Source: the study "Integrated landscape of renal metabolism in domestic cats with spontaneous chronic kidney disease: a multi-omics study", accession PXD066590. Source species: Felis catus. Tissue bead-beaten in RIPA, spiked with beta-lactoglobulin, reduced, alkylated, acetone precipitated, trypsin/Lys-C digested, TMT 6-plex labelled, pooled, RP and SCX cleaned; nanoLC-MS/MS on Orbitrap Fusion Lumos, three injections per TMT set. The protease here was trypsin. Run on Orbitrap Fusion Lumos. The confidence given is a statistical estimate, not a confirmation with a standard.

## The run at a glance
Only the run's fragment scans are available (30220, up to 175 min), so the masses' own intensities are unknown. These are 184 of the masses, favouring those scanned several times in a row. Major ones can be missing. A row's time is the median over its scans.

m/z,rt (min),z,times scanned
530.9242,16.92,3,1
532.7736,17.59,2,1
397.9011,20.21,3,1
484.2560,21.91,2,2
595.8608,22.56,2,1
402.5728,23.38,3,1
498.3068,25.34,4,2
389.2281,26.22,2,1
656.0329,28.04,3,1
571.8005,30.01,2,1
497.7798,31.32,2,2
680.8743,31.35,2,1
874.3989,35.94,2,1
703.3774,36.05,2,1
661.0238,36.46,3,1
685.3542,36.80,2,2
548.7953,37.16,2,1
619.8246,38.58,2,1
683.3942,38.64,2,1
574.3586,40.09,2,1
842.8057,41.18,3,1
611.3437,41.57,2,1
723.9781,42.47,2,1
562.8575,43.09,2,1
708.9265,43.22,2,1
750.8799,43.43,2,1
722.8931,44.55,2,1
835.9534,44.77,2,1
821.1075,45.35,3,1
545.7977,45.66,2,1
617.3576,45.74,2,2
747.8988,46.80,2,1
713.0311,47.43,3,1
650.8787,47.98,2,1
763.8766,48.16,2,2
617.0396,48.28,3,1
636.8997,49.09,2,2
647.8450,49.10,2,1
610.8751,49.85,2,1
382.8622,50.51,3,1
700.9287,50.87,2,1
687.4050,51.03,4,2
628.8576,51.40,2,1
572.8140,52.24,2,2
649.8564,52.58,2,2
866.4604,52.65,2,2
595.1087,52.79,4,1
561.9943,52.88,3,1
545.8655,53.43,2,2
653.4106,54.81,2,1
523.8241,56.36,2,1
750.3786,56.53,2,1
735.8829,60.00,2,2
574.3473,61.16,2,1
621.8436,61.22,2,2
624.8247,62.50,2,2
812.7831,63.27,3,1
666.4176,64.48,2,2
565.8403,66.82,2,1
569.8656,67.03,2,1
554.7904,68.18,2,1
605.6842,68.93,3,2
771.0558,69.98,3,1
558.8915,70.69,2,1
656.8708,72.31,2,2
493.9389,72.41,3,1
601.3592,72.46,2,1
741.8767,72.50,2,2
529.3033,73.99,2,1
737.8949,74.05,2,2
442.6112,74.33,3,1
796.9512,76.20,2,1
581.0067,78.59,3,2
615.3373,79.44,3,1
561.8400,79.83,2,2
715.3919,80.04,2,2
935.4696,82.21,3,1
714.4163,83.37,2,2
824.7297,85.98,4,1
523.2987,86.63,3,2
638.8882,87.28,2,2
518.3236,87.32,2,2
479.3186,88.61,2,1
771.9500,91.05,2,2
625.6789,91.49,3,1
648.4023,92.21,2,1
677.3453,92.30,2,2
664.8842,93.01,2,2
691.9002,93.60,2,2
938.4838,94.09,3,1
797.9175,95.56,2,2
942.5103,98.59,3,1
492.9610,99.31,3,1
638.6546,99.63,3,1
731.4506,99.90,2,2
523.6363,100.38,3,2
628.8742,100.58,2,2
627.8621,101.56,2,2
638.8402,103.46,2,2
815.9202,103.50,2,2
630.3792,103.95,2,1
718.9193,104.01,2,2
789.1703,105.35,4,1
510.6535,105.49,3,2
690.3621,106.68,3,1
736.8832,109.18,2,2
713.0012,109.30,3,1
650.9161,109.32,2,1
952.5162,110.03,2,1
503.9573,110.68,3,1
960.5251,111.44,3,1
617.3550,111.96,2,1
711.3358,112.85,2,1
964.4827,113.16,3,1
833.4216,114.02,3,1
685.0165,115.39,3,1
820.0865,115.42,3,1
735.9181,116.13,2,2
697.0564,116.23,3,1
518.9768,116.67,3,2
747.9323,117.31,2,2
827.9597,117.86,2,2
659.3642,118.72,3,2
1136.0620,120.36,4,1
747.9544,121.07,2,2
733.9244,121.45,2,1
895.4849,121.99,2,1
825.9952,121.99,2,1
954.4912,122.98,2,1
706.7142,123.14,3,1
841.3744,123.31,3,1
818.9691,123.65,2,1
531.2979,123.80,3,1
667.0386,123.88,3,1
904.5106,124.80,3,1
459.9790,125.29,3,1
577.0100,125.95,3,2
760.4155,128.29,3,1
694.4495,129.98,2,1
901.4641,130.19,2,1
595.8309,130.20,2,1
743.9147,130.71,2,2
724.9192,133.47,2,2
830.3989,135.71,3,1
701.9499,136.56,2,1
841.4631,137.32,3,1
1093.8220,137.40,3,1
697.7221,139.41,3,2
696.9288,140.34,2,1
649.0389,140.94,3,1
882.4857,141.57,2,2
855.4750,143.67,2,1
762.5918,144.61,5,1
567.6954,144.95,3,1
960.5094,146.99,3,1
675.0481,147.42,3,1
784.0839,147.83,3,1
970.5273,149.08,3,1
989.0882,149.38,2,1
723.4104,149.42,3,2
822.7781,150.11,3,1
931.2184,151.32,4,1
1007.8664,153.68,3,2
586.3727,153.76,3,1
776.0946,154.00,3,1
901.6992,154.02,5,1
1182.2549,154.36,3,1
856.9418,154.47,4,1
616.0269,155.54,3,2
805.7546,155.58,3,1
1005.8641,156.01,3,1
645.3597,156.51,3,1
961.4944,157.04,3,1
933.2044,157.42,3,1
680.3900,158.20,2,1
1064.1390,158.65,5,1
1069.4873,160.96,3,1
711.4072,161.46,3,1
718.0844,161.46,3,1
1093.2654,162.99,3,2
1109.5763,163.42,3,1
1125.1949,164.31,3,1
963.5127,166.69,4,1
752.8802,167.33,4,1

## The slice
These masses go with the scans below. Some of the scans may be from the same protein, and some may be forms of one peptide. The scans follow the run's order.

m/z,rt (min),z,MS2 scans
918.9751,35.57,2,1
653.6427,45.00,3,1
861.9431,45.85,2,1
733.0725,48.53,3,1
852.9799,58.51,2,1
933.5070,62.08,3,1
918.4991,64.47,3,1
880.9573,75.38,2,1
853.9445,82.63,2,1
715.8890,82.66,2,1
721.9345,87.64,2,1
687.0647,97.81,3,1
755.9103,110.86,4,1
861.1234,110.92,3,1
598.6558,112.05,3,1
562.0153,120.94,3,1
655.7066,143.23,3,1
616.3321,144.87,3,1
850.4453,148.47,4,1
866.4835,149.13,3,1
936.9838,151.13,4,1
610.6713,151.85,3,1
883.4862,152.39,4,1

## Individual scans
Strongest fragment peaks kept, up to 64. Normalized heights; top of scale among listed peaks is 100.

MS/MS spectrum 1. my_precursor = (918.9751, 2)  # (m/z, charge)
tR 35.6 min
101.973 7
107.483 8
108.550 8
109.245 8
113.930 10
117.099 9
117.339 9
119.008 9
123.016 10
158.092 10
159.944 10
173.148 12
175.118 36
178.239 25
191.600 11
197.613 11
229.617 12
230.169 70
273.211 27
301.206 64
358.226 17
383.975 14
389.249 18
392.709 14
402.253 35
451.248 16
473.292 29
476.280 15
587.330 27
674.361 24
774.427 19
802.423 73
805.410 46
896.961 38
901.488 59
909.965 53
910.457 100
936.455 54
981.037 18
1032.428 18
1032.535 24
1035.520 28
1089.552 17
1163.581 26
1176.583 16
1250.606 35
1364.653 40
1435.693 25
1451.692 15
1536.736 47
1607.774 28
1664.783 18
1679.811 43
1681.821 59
Assignments:
  158.092 y1-NH3
  175.118 y1
  230.169 tag ion
  273.211 a1
  301.206 b1
  389.249 y3
  402.253 b2
  473.292 b3
  476.280 y4
  587.330 b4
  674.361 b5
  774.427 a6
  802.423 b6
  805.410 y8
  901.488 b7
  909.965 parent-H2O^2+
  910.457 parent-NH3^2+
  936.455 y9
  1032.535 b8
  1035.520 y10
  1089.552 b9
  1163.581 y11
  1176.583 b10
  1250.606 y12
  1364.653 y13
  1435.693 y14
  1536.736 y15
Peptide candidates:
1) [TMT6plex]-ATANSQVMGSANSTLR (99%)
Protein: G-protein coupled receptors family 3 profile domain-containing protein (GPRC5C, A0ABI8AC25)

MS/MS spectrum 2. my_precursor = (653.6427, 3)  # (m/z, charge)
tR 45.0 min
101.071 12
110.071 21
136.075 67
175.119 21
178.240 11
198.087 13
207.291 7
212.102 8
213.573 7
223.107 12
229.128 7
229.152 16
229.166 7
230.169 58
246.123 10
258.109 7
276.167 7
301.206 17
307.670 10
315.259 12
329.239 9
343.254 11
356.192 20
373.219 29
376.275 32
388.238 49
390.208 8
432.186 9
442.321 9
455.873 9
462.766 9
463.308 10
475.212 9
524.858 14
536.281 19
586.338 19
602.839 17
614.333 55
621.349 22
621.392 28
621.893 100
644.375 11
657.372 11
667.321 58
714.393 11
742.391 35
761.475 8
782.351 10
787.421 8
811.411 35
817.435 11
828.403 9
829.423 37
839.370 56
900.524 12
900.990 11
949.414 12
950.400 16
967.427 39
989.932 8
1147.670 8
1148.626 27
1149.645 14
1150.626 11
Assignments:
  101.071 immonium Q
  136.075 immonium Y
  175.119 y1
  230.169 tag ion
  258.109 int EQ
  276.167 y2
  301.206 b1
  356.192 y3-NH3
  373.219 y3
  388.238 b2
  475.212 y8-H2O^2+
  536.281 y4
  586.338 a4
  614.333 b4
  667.321 y5
  714.393 a5
  742.391 b5
  782.351 y6
  811.411 b6-H2O
  829.423 b6
  839.370 y7
  949.414 y8-H2O
  950.400 y8-NH3
  967.427 y8
Peptide candidates:
1) [TMT6plex]-ASPEQSYQGDMYPTR (99%)
Protein: G-protein coupled receptors family 3 profile domain-containing protein (GPRC5C, A0ABI8AC25)

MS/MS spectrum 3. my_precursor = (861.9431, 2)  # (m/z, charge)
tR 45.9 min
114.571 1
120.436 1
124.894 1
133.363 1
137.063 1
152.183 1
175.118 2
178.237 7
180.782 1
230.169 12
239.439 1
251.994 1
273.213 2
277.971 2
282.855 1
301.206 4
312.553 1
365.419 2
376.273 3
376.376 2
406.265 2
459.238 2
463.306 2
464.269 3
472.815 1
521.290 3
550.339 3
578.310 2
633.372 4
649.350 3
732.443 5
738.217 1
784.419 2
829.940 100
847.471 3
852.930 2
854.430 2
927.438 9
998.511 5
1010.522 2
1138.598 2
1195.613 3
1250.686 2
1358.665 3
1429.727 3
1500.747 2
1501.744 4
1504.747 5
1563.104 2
Assignments:
  230.169 tag ion
  273.213 a1
  301.206 b1
  376.273 y1
  463.306 y2
  464.269 b2
  521.290 b3
  550.339 y3
  578.310 b4
  633.372 y4-CH4SO
  649.350 b5
  732.443 y5-CH4SO
  829.940 parent-CH4SO^2+
  847.471 y6-CH4SO
  852.930 parent-H2O^2+
  927.438 b7
  1195.613 y10-CH4SO
  1358.665 y11-CH4SO
Peptide candidates:
1) [TMT6plex]-AYGGAYDVM[Oxidation]SSK[TMT6plex] (99%)
Protein: Propionyl-CoA carboxylase beta chain, mitochondrial (PCCB, A0ABI7ZI80)

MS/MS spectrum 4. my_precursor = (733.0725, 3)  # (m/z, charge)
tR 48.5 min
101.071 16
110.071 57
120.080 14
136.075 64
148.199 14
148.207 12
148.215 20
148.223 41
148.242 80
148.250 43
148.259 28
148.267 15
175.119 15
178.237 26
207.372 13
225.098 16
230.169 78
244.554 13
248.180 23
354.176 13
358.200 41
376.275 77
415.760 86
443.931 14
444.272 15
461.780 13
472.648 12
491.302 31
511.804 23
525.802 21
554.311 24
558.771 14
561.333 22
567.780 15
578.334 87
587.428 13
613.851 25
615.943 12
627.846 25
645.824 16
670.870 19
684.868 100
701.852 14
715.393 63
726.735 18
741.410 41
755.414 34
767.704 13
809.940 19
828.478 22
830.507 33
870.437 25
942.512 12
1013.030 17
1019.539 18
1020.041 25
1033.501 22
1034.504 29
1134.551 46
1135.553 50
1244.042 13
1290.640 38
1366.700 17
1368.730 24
Assignments:
  110.071 immonium H
  120.080 immonium F
  136.075 immonium Y
  225.098 int HS
  230.169 tag ion
  358.200 y4^2+
  376.275 y1
  415.760 b4^2+
  444.272 b5^2+
  491.302 y2
  525.802 b6^2+
  554.311 b7^2+
  578.334 y3
  587.428 b1
  627.846 b8^2+
  684.868 b9^2+
  715.393 y4
  726.735 parent-H2O^3+
  741.410 b10^2+
  809.940 b11^2+
  828.478 y5
  830.507 b4
  942.512 y6
  1366.700 y10
  1368.730 b9
Peptide candidates:
1) [TMT6plex]-K[TMT6plex]GAN[Deamidated]GYGFNLHSDK[TMT6plex] via the M+1 peak (90%)
Protein: Na(+)/H(+) exchange regulatory cofactor NHE-RF (SLC9A3R1, A0ABI8AF27)

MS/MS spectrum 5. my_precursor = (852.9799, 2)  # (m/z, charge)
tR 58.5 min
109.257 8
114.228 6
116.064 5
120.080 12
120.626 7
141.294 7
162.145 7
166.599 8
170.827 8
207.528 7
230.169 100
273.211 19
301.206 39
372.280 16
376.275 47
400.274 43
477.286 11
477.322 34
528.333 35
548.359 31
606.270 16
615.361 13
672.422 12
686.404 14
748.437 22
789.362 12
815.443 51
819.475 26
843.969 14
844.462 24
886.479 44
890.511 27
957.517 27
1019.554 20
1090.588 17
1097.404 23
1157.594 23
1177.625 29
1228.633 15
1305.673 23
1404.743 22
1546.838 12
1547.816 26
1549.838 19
Assignments:
  230.169 tag ion
  273.211 a1
  301.206 b1
  372.280 a2
  376.275 y1
  400.274 b2
  477.322 y2
  528.333 b3
  548.359 y3
  615.361 b4
  686.404 b5
  748.437 y5
  815.443 b6
  819.475 y6
  843.969 parent-H2O^2+
  844.462 parent-NH3^2+
  886.479 b7
  890.511 y7
  957.517 b8
  1019.554 y8
  1090.588 y9
  1157.594 b10
  1177.625 y10
  1228.633 b11
  1305.673 y11
  1404.743 y12
Peptide candidates:
1) [TMT6plex]-AVQSAEAAAEATK[TMT6plex] (99%)
Protein: Triokinase/FMN cyclase (TKFC, A0ABI8ABE6)

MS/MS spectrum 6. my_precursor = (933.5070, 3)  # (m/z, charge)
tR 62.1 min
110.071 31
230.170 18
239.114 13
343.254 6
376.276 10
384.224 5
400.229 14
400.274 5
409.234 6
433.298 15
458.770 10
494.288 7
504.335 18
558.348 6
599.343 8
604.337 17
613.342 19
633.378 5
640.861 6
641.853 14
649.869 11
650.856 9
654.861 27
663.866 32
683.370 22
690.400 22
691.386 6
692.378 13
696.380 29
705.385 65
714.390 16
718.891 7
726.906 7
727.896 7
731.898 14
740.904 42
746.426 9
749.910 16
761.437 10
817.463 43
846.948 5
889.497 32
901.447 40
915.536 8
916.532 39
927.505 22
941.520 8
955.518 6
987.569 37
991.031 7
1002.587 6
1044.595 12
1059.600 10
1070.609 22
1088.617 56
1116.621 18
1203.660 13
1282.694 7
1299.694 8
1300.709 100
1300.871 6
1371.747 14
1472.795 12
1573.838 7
Assignments:
  110.071 immonium H
  230.170 tag ion
  239.114 int TH
  343.254 b1
  376.276 y1
  400.274 b2
  433.298 y2
  504.335 y3
  558.348 b4
  604.337 b11-H2O^2+
  613.342 b11^2+
  633.378 y4
  641.853 y13-H2O^2+
  650.856 y13^2+
  654.861 b12-H2O^2+
  663.866 b12^2+
  690.400 y5
  705.385 b13-H2O^2+
  714.390 b13^2+
  727.896 y15-H2O^2+
  740.904 b14-H2O^2+
  746.426 b6
  749.910 b14^2+
  761.437 y6
  817.463 b7
  846.948 y17-H2O^2+
  889.497 y8
  916.532 b8
  927.505 parent-H2O^3+
  955.518 b19^2+
  987.569 b9
  991.031 b20^2+
  1002.587 y9
  1059.600 y10
  1070.609 b10-H2O
  1088.617 b10
  1116.621 y11
  1203.660 y12
  1282.694 y13-H2O
  1300.709 y13
  1371.747 y14
  1472.795 y15
  1573.838 y16
Peptide candidates:
1) [TMT6plex]-LGASTSAVATHTTAPSGGLAGAGEAGK[TMT6plex] (99%)
Protein: Coronin (CORO1B, A0ABI8A6A9)

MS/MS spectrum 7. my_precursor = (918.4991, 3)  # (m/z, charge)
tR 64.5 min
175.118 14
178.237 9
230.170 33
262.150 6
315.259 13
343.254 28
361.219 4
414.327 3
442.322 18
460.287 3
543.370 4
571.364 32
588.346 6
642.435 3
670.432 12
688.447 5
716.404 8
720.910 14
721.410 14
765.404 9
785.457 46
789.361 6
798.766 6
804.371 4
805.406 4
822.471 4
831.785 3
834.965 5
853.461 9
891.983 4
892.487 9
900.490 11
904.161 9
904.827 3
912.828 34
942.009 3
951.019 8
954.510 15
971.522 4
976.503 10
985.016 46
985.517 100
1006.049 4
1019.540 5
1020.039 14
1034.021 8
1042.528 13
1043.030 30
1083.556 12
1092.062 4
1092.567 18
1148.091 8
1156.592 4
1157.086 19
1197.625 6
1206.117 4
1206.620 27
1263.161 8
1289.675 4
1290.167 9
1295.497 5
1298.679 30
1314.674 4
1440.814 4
Assignments:
  175.118 y1
  230.170 tag ion
  262.150 y2
  315.259 a1
  343.254 b1
  361.219 y3
  414.327 a2
  442.322 b2
  460.287 y4
  543.370 a3
  571.364 b3
  588.346 y5
  642.435 a4
  670.432 b4
  716.404 y6
  720.910 y10^2+
  721.410 y10^2+ 13C
  785.457 b5
  834.965 y12^2+
  853.461 y7
  891.983 y13^2+
  900.490 b12^2+
  912.828 parent-NH3^3+
  942.009 b13-H2O^2+
  951.019 b13^2+
  954.510 y8
  971.522 b7
  976.503 y15-NH3^2+
  985.016 y15^2+
  985.517 y15^2+ 13C
  1019.540 b14^2+
  1034.021 y16-NH3^2+
  1042.528 y16^2+
  1043.030 y16^2+ 13C
  1083.556 y9
  1092.062 y17^2+
  1156.592 y18^2+
  1206.117 y19^2+
  1440.814 y10
Peptide candidates:
1) [TMT6plex]-LVEVN[Deamidated]GENVEK[TMT6plex]ETHQQVVSR (99%)
Protein: Na(+)/H(+) exchange regulatory cofactor NHE-RF (SLC9A3R1, A0ABI8AF27)

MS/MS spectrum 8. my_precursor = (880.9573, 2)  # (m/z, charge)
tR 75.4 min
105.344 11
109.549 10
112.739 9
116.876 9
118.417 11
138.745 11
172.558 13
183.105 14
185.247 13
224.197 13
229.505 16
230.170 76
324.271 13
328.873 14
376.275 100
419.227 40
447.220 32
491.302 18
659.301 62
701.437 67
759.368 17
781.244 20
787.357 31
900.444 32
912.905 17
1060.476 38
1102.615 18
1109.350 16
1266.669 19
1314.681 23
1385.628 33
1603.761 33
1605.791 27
Assignments:
  230.170 tag ion
  376.275 y1
  419.227 a2
  447.220 b2
  491.302 y2
  659.301 b4
  701.437 y4
  759.368 a5
  787.357 b5
  900.444 b6
  1060.476 b7
  1102.615 y7
  1314.681 y9
  1385.628 b10
Peptide candidates:
1) [TMT6plex]-GC[Carbamidomethyl]PDQLC[Carbamidomethyl]PLDK[TMT6plex] (99%)
Protein: acid phosphatase (ACP6, A0ABI7ZIA5)

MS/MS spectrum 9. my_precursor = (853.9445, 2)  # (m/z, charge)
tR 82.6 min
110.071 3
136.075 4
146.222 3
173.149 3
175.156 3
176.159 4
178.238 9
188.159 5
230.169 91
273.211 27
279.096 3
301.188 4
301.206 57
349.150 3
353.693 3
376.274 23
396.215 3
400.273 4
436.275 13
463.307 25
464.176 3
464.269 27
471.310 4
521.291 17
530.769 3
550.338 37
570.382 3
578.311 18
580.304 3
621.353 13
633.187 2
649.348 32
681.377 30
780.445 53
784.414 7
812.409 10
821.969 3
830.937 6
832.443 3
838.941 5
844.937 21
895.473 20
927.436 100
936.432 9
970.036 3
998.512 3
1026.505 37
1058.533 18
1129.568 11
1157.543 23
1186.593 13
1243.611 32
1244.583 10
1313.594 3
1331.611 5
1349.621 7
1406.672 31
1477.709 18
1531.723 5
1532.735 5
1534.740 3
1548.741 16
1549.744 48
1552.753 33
Relative to scan 3, the neutral mass is about 16.00 Da lighter. Shared peaks include scan 3's b2, b3, b4, b5, b7, y1, y2 and y3.
Assignments:
  136.075 immonium Y
  230.169 tag ion
  273.211 a1
  279.096 int YD
  301.206 b1
  349.150 int YGGA
  376.274 y1
  436.275 a2
  463.307 y2
  464.269 b2
  521.291 b3
  550.338 y3
  578.311 b4
  621.353 a5
  649.348 b5
  681.377 y4
  780.445 y5
  784.414 a6
  812.409 b6
  844.937 parent-H2O^2+
  895.473 y6
  927.436 b7
  998.512 a8
  1026.505 b8
  1058.533 y7
  1129.568 y8
  1157.543 b9
  1186.593 y9
  1243.611 y10
  1244.583 b10
  1313.594 b11-H2O
  1331.611 b11
  1406.672 y11
Peptide candidates:
1) [TMT6plex]-AYGGAYDVMSSK[TMT6plex] (99%)
Protein: Propionyl-CoA carboxylase beta chain, mitochondrial (PCCB, A0ABI7ZI80)

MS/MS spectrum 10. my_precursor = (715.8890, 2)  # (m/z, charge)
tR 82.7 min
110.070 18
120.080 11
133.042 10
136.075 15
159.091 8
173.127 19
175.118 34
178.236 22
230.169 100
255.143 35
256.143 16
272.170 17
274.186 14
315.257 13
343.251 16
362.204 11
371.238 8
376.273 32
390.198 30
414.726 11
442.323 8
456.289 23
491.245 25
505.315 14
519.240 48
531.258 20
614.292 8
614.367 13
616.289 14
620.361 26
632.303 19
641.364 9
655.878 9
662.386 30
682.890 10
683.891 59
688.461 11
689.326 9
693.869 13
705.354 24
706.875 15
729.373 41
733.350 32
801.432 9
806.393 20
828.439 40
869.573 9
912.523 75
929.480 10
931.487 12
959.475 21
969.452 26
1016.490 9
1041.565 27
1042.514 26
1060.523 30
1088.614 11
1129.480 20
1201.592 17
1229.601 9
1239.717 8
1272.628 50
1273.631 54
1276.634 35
Assignments:
  133.042 immonium C(cam)
  175.118 y1
  230.169 tag ion
  255.143 y2-NH3
  272.170 y2
  362.204 a1
  371.238 y3
  390.198 b1
  491.245 a2
  519.240 b2
  616.289 b3
  641.364 int PIVMTV
  706.875 parent-H2O^2+
  729.373 b4
  828.439 b5
  912.523 y8
  931.487 a6
  959.475 b6
  1041.565 y9
  1042.514 b7-H2O
  1060.523 b7
Peptide candidates:
1) [TMT6plex]-C[Carbamidomethyl]EPIVMTVPR (99%)
Protein: Coronin (CORO1B, A0ABI8A6A9)

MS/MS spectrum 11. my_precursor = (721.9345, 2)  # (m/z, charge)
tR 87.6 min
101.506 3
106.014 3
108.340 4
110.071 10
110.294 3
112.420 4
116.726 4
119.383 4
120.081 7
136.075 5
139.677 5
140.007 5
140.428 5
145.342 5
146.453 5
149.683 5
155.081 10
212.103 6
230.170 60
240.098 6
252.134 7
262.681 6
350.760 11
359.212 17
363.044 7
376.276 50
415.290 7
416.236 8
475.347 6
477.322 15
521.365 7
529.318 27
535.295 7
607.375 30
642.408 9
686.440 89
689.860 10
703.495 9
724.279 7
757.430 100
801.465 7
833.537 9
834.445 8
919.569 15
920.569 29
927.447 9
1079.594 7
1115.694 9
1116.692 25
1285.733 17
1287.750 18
Assignments:
  212.103 int PN
  230.170 tag ion
  359.212 b1
  376.276 y1
  416.236 b2
  475.347 y2
  529.318 b3
  642.408 b4
  686.440 y4
  757.430 b5
  801.465 y5
Peptide candidates:
1) [TMT6plex]-EGLLDPNVK[TMT6plex] (99%)
Protein: Exonuclease domain-containing protein (ERI3, A0ABI7ZPC0)

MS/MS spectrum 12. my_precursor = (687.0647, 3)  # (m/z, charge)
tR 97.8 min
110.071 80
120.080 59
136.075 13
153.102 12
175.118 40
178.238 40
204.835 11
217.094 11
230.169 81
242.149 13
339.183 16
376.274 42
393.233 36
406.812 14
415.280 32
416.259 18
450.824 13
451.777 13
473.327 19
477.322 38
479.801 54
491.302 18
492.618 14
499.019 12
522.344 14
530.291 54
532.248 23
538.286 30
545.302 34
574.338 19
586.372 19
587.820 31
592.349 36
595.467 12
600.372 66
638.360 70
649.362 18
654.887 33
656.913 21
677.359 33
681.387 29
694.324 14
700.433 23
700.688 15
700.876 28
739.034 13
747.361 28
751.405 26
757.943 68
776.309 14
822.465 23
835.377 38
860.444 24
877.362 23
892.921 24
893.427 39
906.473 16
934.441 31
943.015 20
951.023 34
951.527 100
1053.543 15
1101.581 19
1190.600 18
Assignments:
  175.118 y1
  230.169 tag ion
  415.280 b3^2+
  416.259 y3
  479.801 b4^2+
  545.302 y4
  600.372 b6^2+
  656.913 b7^2+
  681.387 parent-NH3^3+
  700.433 b8^2+
  747.361 y6
  757.943 b9^2+
  822.465 b10^2+
  860.444 y7
  1101.581 y9
Peptide candidates:
1) [TMT6plex]-LK[TMT6plex]EELQLSDEQLR (99%)
Protein: VWFA domain-containing protein (VWA8, A0ABI7Y807)

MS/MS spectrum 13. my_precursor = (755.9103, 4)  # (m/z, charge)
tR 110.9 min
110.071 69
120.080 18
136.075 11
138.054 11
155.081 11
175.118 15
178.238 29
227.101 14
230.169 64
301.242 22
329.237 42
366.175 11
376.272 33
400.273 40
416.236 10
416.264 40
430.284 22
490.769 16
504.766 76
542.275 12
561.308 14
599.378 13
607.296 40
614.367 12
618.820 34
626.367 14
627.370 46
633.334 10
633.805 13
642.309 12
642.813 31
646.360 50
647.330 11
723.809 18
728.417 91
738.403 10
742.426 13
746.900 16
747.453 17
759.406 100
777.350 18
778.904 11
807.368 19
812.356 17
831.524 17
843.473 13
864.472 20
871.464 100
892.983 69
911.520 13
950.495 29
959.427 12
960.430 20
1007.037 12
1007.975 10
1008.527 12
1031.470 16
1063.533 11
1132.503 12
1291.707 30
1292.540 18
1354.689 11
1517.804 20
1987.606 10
Assignments:
  110.071 immonium H
  120.080 immonium F
  155.081 int GP
  227.101 int PE
  230.169 tag ion
  301.242 a1
  329.237 b1
  376.272 y1
  416.264 y5^2+
  430.284 b2
  504.766 b7^2+
  561.308 b8^2+
  614.367 b4
  646.360 y9^2+
  742.426 b5
  759.406 y11^2+
  831.524 y5
  843.473 a6
  864.472 y13^2+
  871.464 b6
  892.983 y14^2+
  1008.527 b7
  1291.707 y9
  1517.804 y11
Peptide candidates:
1) [TMT6plex]-VTPSQEHLNGPLPEPFTN[Deamidated]GEIRK[TMT6plex] via the M+1 peak (85%)
Protein: Na(+)/H(+) exchange regulatory cofactor NHE-RF (SLC9A3R1, A0ABI8AF27)

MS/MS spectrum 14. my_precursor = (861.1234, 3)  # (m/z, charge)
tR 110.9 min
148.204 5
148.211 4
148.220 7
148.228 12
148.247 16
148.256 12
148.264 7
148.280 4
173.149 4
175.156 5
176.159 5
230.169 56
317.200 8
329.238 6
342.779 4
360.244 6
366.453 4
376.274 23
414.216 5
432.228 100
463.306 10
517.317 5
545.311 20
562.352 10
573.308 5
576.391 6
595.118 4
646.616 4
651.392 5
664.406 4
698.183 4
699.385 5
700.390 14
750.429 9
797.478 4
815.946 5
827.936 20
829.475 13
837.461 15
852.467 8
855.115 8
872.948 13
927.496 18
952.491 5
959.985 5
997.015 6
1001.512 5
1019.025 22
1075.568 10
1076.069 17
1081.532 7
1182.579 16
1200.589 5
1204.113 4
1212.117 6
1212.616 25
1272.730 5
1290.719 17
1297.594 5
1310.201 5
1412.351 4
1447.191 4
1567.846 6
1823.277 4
Assignments:
  230.169 tag ion
  317.200 b1
  376.274 y1
  414.216 b2-H2O
  432.228 b2
  517.317 a3
  545.311 b3
  562.352 y2
  699.385 b5
  700.390 b9^2+
  750.429 y4
  827.936 y10^2+
  837.461 y5
  855.115 parent-H2O^3+
  872.948 b12^2+
  927.496 b7
  952.491 y6
  959.985 b14^2+
  1019.025 y14^2+
  1075.568 y15^2+
  1076.069 y15^2+ 13C
  1081.532 y7
  1182.579 y8
  1297.594 y9
Peptide candidates:
1) [TMT6plex]-SDLPGLDK[TMT6plex]DTEDSSTWK[TMT6plex] (99%)
Protein: Na(+)/H(+) exchange regulatory cofactor NHE-RF (NHERF2, A0ABI7W9A5)

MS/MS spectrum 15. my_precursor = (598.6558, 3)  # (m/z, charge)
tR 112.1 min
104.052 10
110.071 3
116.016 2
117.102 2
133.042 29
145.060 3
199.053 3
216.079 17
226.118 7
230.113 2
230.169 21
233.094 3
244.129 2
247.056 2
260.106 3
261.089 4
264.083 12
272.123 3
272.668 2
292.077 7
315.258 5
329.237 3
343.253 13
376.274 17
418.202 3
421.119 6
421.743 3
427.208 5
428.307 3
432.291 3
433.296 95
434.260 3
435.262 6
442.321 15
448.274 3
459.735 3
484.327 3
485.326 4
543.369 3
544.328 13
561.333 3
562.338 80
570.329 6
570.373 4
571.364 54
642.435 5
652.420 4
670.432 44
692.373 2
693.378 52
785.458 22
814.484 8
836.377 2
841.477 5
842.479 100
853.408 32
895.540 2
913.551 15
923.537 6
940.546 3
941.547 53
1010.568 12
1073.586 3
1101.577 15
Assignments:
  104.052 immonium M
  133.042 immonium C(cam)
  230.169 tag ion
  233.094 int ME-CO
  260.106 int VC[Carbamidomethyl]
  261.089 int ME
  264.083 int C[Carbamidomethyl]M-CO
  272.123 int VN[Deamidated]G
  272.668 y3-H2O^2+
  292.077 int C[Carbamidomethyl]M
  315.258 a1
  343.253 b1
  376.274 y1
  418.202 y5-H2O^2+
  421.119 int C[Carbamidomethyl]ME
  427.208 y5^2+
  433.296 y2
  442.321 b2
  543.369 a3
  544.328 y3-H2O
  562.338 y3
  571.364 b3
  642.435 a4
  652.420 b4-H2O
  670.432 b4
  693.378 y4
  785.458 b5
  814.484 a6
  836.377 y5-NH3
  842.479 b6
  853.408 y5
  913.551 a7
  923.537 b7-H2O
  941.547 b7
  1073.586 a8
  1101.577 b8
Peptide candidates:
1) [TMT6plex]-IVEVN[Deamidated]GVC[Carbamidomethyl]MEGK[TMT6plex] (99%)
Protein: Na(+)/H(+) exchange regulatory cofactor NHE-RF (SLC9A3R1, A0ABI8AF27)

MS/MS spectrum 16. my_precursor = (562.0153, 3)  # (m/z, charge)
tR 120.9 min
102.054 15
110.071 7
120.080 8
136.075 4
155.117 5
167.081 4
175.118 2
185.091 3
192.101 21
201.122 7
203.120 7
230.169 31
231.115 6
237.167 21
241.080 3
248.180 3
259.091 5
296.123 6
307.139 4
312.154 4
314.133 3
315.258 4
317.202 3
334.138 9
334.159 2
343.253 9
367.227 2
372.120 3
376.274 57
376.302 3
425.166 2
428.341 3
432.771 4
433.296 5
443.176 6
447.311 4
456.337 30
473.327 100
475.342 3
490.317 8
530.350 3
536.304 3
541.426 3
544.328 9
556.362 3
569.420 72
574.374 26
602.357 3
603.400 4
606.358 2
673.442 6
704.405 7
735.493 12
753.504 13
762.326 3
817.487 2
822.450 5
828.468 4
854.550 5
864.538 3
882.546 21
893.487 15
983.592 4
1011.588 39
Assignments:
  102.054 immonium E
  167.081 int PS-H2O
  185.091 int PS
  201.122 int VT
  230.169 tag ion
  237.167 y2^2+
  241.080 int EE-H2O
  259.091 int EE
  296.123 int PSE-H2O
  314.133 int PSE
  315.258 a1
  343.253 b1
  376.274 y1
  428.341 a2
  443.176 int PSEE
  456.337 b2
  473.327 y2
  541.426 a3
  556.362 y3-H2O
  569.420 b3
  574.374 y3
  673.442 y4
  735.493 b5-H2O
  753.504 b5
  854.550 a6
  864.538 b6-H2O
  882.546 b6
  983.592 a7
  1011.588 b7
Peptide candidates:
1) [TMT6plex]-LILPSEEVTPK[TMT6plex] (99%)
Protein: VWFA domain-containing protein (VWA8, A0ABI7Y807)

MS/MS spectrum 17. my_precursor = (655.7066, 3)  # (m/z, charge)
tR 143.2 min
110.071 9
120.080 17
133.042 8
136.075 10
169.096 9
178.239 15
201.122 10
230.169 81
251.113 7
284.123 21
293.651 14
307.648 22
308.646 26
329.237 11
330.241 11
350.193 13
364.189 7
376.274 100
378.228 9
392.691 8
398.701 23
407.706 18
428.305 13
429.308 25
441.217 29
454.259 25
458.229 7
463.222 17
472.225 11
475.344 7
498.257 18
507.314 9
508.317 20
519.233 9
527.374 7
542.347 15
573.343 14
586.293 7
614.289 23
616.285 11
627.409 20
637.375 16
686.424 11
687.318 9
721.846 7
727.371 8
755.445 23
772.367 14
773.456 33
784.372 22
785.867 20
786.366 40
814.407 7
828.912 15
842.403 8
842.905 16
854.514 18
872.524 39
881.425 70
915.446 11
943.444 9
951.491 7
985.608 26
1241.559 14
Assignments:
  133.042 immonium C(cam)
  230.169 tag ion
  251.113 y4-H2O^2+
  308.646 y5^2+
  392.691 y7^2+
  441.217 y8^2+
  519.233 y4
  573.343 b3
  616.285 y5
  686.424 b4
  687.318 y6
  755.445 b5-H2O
  773.456 b5
  784.372 y7
  854.514 b6-H2O
  872.524 b6
  881.425 y8
  985.608 b7
Peptide candidates:
1) [TMT6plex]-TLELSVLVPPAPPSC[Carbamidomethyl]R (99%)
Protein: Ig-like domain-containing protein (ESAM, A0ABI7Z926)

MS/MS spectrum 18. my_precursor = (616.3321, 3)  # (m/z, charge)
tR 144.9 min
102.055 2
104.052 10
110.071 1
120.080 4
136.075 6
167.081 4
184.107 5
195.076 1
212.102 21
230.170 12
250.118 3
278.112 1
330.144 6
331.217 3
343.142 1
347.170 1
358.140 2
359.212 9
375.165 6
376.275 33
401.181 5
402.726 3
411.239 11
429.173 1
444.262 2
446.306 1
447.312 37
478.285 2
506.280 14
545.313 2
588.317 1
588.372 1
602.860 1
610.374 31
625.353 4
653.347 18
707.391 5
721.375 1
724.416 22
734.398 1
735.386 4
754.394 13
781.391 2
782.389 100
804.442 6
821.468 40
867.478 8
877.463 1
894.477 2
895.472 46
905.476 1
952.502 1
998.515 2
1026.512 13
Assignments:
  102.055 immonium E
  104.052 immonium M
  120.080 immonium F
  136.075 immonium Y
  184.107 int PN-CO
  212.102 int PN
  230.170 tag ion
  250.118 int NY-CO
  278.112 int NY
  331.217 a1
  343.142 int MPN
  359.212 b1
  375.165 int PNY
  376.275 y1
  402.726 y5-NH3^2+
  411.239 y5^2+
  447.312 y2
  478.285 a2
  506.280 b2
  610.374 y3
  625.353 a3
  653.347 b3
  707.391 y4-NH3
  724.416 y4
  754.394 a4
  782.389 b4
  804.442 y5-NH3
  821.468 y5
  867.478 a5
  877.463 b5-H2O
  895.472 b5
  952.502 y6
  998.515 a6
  1026.512 b6
Peptide candidates:
1) [TMT6plex]-EFFEIMPNYAK[TMT6plex] (99%)
Protein: Propionyl-CoA carboxylase beta chain, mitochondrial (PCCB, A0ABI7ZI80)

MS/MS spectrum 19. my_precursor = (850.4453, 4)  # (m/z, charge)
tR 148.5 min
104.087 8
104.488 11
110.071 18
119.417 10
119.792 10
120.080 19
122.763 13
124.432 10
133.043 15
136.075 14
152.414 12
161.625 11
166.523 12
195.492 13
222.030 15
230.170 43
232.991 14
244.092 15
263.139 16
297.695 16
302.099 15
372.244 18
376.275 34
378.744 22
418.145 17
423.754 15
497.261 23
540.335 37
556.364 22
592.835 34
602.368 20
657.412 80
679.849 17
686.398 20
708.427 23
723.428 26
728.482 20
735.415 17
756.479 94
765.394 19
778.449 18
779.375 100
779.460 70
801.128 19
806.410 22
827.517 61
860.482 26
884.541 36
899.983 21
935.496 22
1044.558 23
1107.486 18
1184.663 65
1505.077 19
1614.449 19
Assignments:
  110.071 immonium H
  133.043 immonium C(cam)
  230.170 tag ion
  302.099 int ADD
  497.261 y4
  556.364 b3
  592.835 y10^2+
  657.412 b4
  723.428 y6
  728.482 a5
  756.479 b5
  765.394 y13^2+
  806.410 y14-NH3^2+
  827.517 b6
  860.482 y7
  884.541 b7
  899.983 y16^2+
  935.496 y17^2+
  1044.558 b8
  1184.663 y10
Peptide candidates:
1) [TMT6plex]-LVNTVAGC[Carbamidomethyl]ADDALAGLVAC[Carbamidomethyl]NPNLHLLQGHR (90%)
Protein: Triokinase/FMN cyclase (TKFC, A0ABI8ABE6)

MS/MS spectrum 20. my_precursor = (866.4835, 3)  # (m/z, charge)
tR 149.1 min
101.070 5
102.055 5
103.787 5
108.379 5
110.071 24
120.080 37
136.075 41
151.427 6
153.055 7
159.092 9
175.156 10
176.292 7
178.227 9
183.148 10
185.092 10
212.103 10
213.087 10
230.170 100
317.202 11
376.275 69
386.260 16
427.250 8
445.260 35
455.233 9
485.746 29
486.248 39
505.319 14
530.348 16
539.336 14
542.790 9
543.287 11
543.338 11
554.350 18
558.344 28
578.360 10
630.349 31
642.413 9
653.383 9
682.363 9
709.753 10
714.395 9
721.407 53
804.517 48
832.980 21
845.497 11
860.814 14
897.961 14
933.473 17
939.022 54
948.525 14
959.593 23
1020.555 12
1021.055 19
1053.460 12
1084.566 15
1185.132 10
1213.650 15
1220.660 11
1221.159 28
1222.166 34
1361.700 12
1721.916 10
Assignments:
  101.070 immonium Q
  102.055 immonium E
  120.080 immonium F
  136.075 immonium Y
  185.092 int PD-CO
  213.087 int PD
  230.170 tag ion
  317.202 b1
  376.275 y1
  427.250 b2-H2O
  445.260 b2
  530.348 a3
  554.350 y7^2+
  558.344 b3
  721.407 b4
  804.517 y5
  832.980 y12^2+
  860.814 parent-NH3^3+
  939.022 y14^2+
  1020.555 y15^2+
  1021.055 y15^2+ 13C
Peptide candidates:
1) [TMT6plex]-SQLYPDVSLEEFRPFLAK[TMT6plex] (99%)
Protein: COMM domain-containing protein 1 (COMMD1, A0ABI7VR59)

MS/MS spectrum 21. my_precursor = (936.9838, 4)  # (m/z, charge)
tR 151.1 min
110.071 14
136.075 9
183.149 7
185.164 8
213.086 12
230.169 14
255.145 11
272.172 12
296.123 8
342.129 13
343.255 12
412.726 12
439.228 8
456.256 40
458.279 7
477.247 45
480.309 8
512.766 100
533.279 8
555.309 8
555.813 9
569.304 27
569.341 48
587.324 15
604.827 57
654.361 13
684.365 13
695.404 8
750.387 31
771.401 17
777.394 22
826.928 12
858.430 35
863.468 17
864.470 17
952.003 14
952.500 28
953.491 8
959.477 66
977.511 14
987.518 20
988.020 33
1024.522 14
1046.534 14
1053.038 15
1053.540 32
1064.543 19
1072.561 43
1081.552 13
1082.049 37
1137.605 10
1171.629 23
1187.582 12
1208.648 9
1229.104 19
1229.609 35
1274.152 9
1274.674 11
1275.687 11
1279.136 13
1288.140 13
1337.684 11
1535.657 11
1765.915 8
Assignments:
  110.071 immonium H
  213.086 int PD
  230.169 tag ion
  255.145 y2-NH3
  272.172 y2
  343.255 b1
  412.726 b5^2+
  439.228 y4-NH3
  456.256 y4
  477.247 b6^2+
  480.309 b2
  512.766 b7^2+
  569.304 b8^2+
  569.341 y5
  604.827 b9^2+
  654.361 b10^2+
  684.365 y6
  695.404 b4
  771.401 y7
  777.394 b12^2+
  826.928 b13^2+
  858.430 y8
  952.003 b15^2+
  952.500 b15^2+ 13C
  953.491 b6
  959.477 y9
  987.518 b16^2+
  988.020 b16^2+ 13C
  1024.522 b7
  1053.038 b17^2+
  1053.540 b17^2+ 13C
  1072.561 y10
  1081.552 b18^2+
  1137.605 b8
  1171.629 y11
  1187.582 b20^2+
  1208.648 b9
  1229.104 b21-H2O^2+
  1229.609 b21-NH3^2+
  1279.136 b22-NH3^2+
Peptide candidates:
1) [TMT6plex]-IHSQEEALAVMDVLHAMGPDTVVITSSDLPSPR (99%)
Protein: Pyridoxal kinase (PDXK, A0ABI7XNQ4)

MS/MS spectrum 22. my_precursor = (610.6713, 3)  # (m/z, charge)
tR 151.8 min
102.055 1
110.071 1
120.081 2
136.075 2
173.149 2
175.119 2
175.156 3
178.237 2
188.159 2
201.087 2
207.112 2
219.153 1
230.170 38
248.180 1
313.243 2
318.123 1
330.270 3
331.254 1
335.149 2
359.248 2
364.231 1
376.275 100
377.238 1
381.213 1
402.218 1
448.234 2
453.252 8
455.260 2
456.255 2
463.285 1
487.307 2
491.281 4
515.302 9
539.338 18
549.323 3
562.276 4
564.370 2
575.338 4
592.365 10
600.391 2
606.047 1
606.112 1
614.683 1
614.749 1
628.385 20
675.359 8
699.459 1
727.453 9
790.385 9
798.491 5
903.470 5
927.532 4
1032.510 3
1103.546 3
Assignments:
  102.055 immonium E
  175.119 y1
  230.170 tag ion
  318.123 y2-NH3
  335.149 y2
  402.218 b2
  448.234 y3
  487.307 a3
  515.302 b3
  562.276 y4
  600.391 a4
  628.385 b4
  675.359 y5
  699.459 a5
  727.453 b5
  790.385 y6
  798.491 b6
  903.470 y7
  927.532 b7
  1032.510 y8
  1103.546 y9
Peptide candidates:
1) [TMT6plex]-DGLLVAELDLNLC[Carbamidomethyl]R (99%)
Protein: CN hydrolase domain-containing protein (UPB1, A0ABI8A9B9)

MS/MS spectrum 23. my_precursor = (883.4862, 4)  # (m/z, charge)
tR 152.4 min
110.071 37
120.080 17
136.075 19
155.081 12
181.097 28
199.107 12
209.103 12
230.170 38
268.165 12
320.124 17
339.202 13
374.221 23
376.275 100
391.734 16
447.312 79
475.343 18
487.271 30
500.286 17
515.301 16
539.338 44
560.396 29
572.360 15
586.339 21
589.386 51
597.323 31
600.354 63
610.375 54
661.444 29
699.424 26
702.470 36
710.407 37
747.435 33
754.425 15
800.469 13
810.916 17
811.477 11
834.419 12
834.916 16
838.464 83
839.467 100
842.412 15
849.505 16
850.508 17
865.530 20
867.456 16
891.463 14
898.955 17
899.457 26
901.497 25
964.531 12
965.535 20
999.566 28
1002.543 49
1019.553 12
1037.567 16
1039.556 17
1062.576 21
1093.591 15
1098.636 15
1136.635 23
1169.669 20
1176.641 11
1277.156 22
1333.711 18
Assignments:
  120.080 immonium F
  136.075 immonium Y
  230.170 tag ion
  268.165 int IPG
  339.202 int QIP
  376.275 y1
  475.343 y2
  487.271 b2
  572.360 a3
  589.386 y3
  600.354 b3
  702.470 y4
  754.425 b5
  865.530 y5
  901.497 b6
  1002.543 b7
  1039.556 y16^2+
  1277.156 b22^2+
  1333.711 b23^2+
Peptide candidates:
1) [TMT6plex]-EQIPGFTPGLAILQVGDRDDSNLYINVK[TMT6plex] (90%)
Protein: C-1-tetrahydrofolate synthase, cytoplasmic (MTHFD1, A0ABI8A560)
Probably mixed in: [TMT6plex]-VADALTQAVAHM[Oxidation]DDLPTAMSALSDLHAYK[TMT6plex], 4+, precursor 883.21. Ions: b3 515.301, y2 539.338, b4 586.339, y3 610.375, b5 699.424, y4 747.435, b6 800.469, b8 999.566, y7 1062.576, b9 1098.636, b10 1169.669

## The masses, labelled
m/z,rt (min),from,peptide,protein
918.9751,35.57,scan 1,[TMT6plex]-ATANSQVMGSANSTLR,GPRC5C
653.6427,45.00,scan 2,[TMT6plex]-ASPEQSYQGDMYPTR,GPRC5C
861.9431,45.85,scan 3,[TMT6plex]-AYGGAYDVM[Oxidation]SSK[TMT6plex],PCCB
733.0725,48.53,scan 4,[TMT6plex]-K[TMT6plex]GAN[Deamidated]GYGFNLHSDK[TMT6plex] via the M+1 peak,SLC9A3R1
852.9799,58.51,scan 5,[TMT6plex]-AVQSAEAAAEATK[TMT6plex],TKFC
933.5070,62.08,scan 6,[TMT6plex]-LGASTSAVATHTTAPSGGLAGAGEAGK[TMT6plex],CORO1B
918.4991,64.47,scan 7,[TMT6plex]-LVEVN[Deamidated]GENVEK[TMT6plex]ETHQQVVSR,SLC9A3R1
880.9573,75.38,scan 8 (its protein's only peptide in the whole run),[TMT6plex]-GC[Carbamidomethyl]PDQLC[Carbamidomethyl]PLDK[TMT6plex],ACP6 (rests on one peptide)
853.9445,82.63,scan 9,[TMT6plex]-AYGGAYDVMSSK[TMT6plex],PCCB
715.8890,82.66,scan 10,[TMT6plex]-C[Carbamidomethyl]EPIVMTVPR,CORO1B
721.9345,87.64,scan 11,[TMT6plex]-EGLLDPNVK[TMT6plex],ERI3
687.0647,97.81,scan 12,[TMT6plex]-LK[TMT6plex]EELQLSDEQLR,VWA8
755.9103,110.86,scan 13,[TMT6plex]-VTPSQEHLNGPLPEPFTN[Deamidated]GEIRK[TMT6plex] via the M+1 peak,SLC9A3R1
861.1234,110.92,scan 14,[TMT6plex]-SDLPGLDK[TMT6plex]DTEDSSTWK[TMT6plex],NHERF2
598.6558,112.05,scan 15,[TMT6plex]-IVEVN[Deamidated]GVC[Carbamidomethyl]MEGK[TMT6plex],SLC9A3R1
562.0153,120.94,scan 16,[TMT6plex]-LILPSEEVTPK[TMT6plex],VWA8
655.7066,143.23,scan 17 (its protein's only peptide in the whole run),[TMT6plex]-TLELSVLVPPAPPSC[Carbamidomethyl]R,ESAM (rests on one peptide)
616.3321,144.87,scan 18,[TMT6plex]-EFFEIMPNYAK[TMT6plex],PCCB
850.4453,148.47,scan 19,[TMT6plex]-LVNTVAGC[Carbamidomethyl]ADDALAGLVAC[Carbamidomethyl]NPNLHLLQGHR,TKFC
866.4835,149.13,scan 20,[TMT6plex]-SQLYPDVSLEEFRPFLAK[TMT6plex],COMMD1
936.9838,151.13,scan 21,[TMT6plex]-IHSQEEALAVMDVLHAMGPDTVVITSSDLPSPR,PDXK
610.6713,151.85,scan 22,[TMT6plex]-DGLLVAELDLNLC[Carbamidomethyl]R,UPB1
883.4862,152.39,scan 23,[TMT6plex]-EQIPGFTPGLAILQVGDRDDSNLYINVK[TMT6plex],MTHFD1

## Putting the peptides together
- Scans 1 and 2: 2 peptides of G-protein coupled receptors family 3 profile domain-containing protein (GPRC5C, A0ABI8AC25). These scans cover residues 406-420 and 494-509 of its 542 residues.
- Scans 3, 9 and 18: 2 peptides of Propionyl-CoA carboxylase beta chain, mitochondrial (PCCB, A0ABI7ZI80). These scans cover residues 328-338 and 434-445 of its 539 residues.
- Scans 4, 7, 13 and 15: 4 peptides of Na(+)/H(+) exchange regulatory cofactor NHE-RF (SLC9A3R1, A0ABI8AF27). These scans cover residues 59-78, 166-179, 206-217 and 251-273 of its 366 residues.
- Scans 5 and 19: 2 peptides of Triokinase/FMN cyclase (TKFC, A0ABI8ABE6). These scans cover residues 6-35 and 523-535 of its 578 residues.
- Scans 6 and 10: 2 peptides of Coronin (CORO1B, A0ABI8A6A9). These scans cover residues 492-501 and 573-599 of its 636 residues.
- Scans 12 and 16: 2 peptides of VWFA domain-containing protein (VWA8, A0ABI7Y807). These scans cover residues 553-565 and 1205-1215 of its 1906 residues.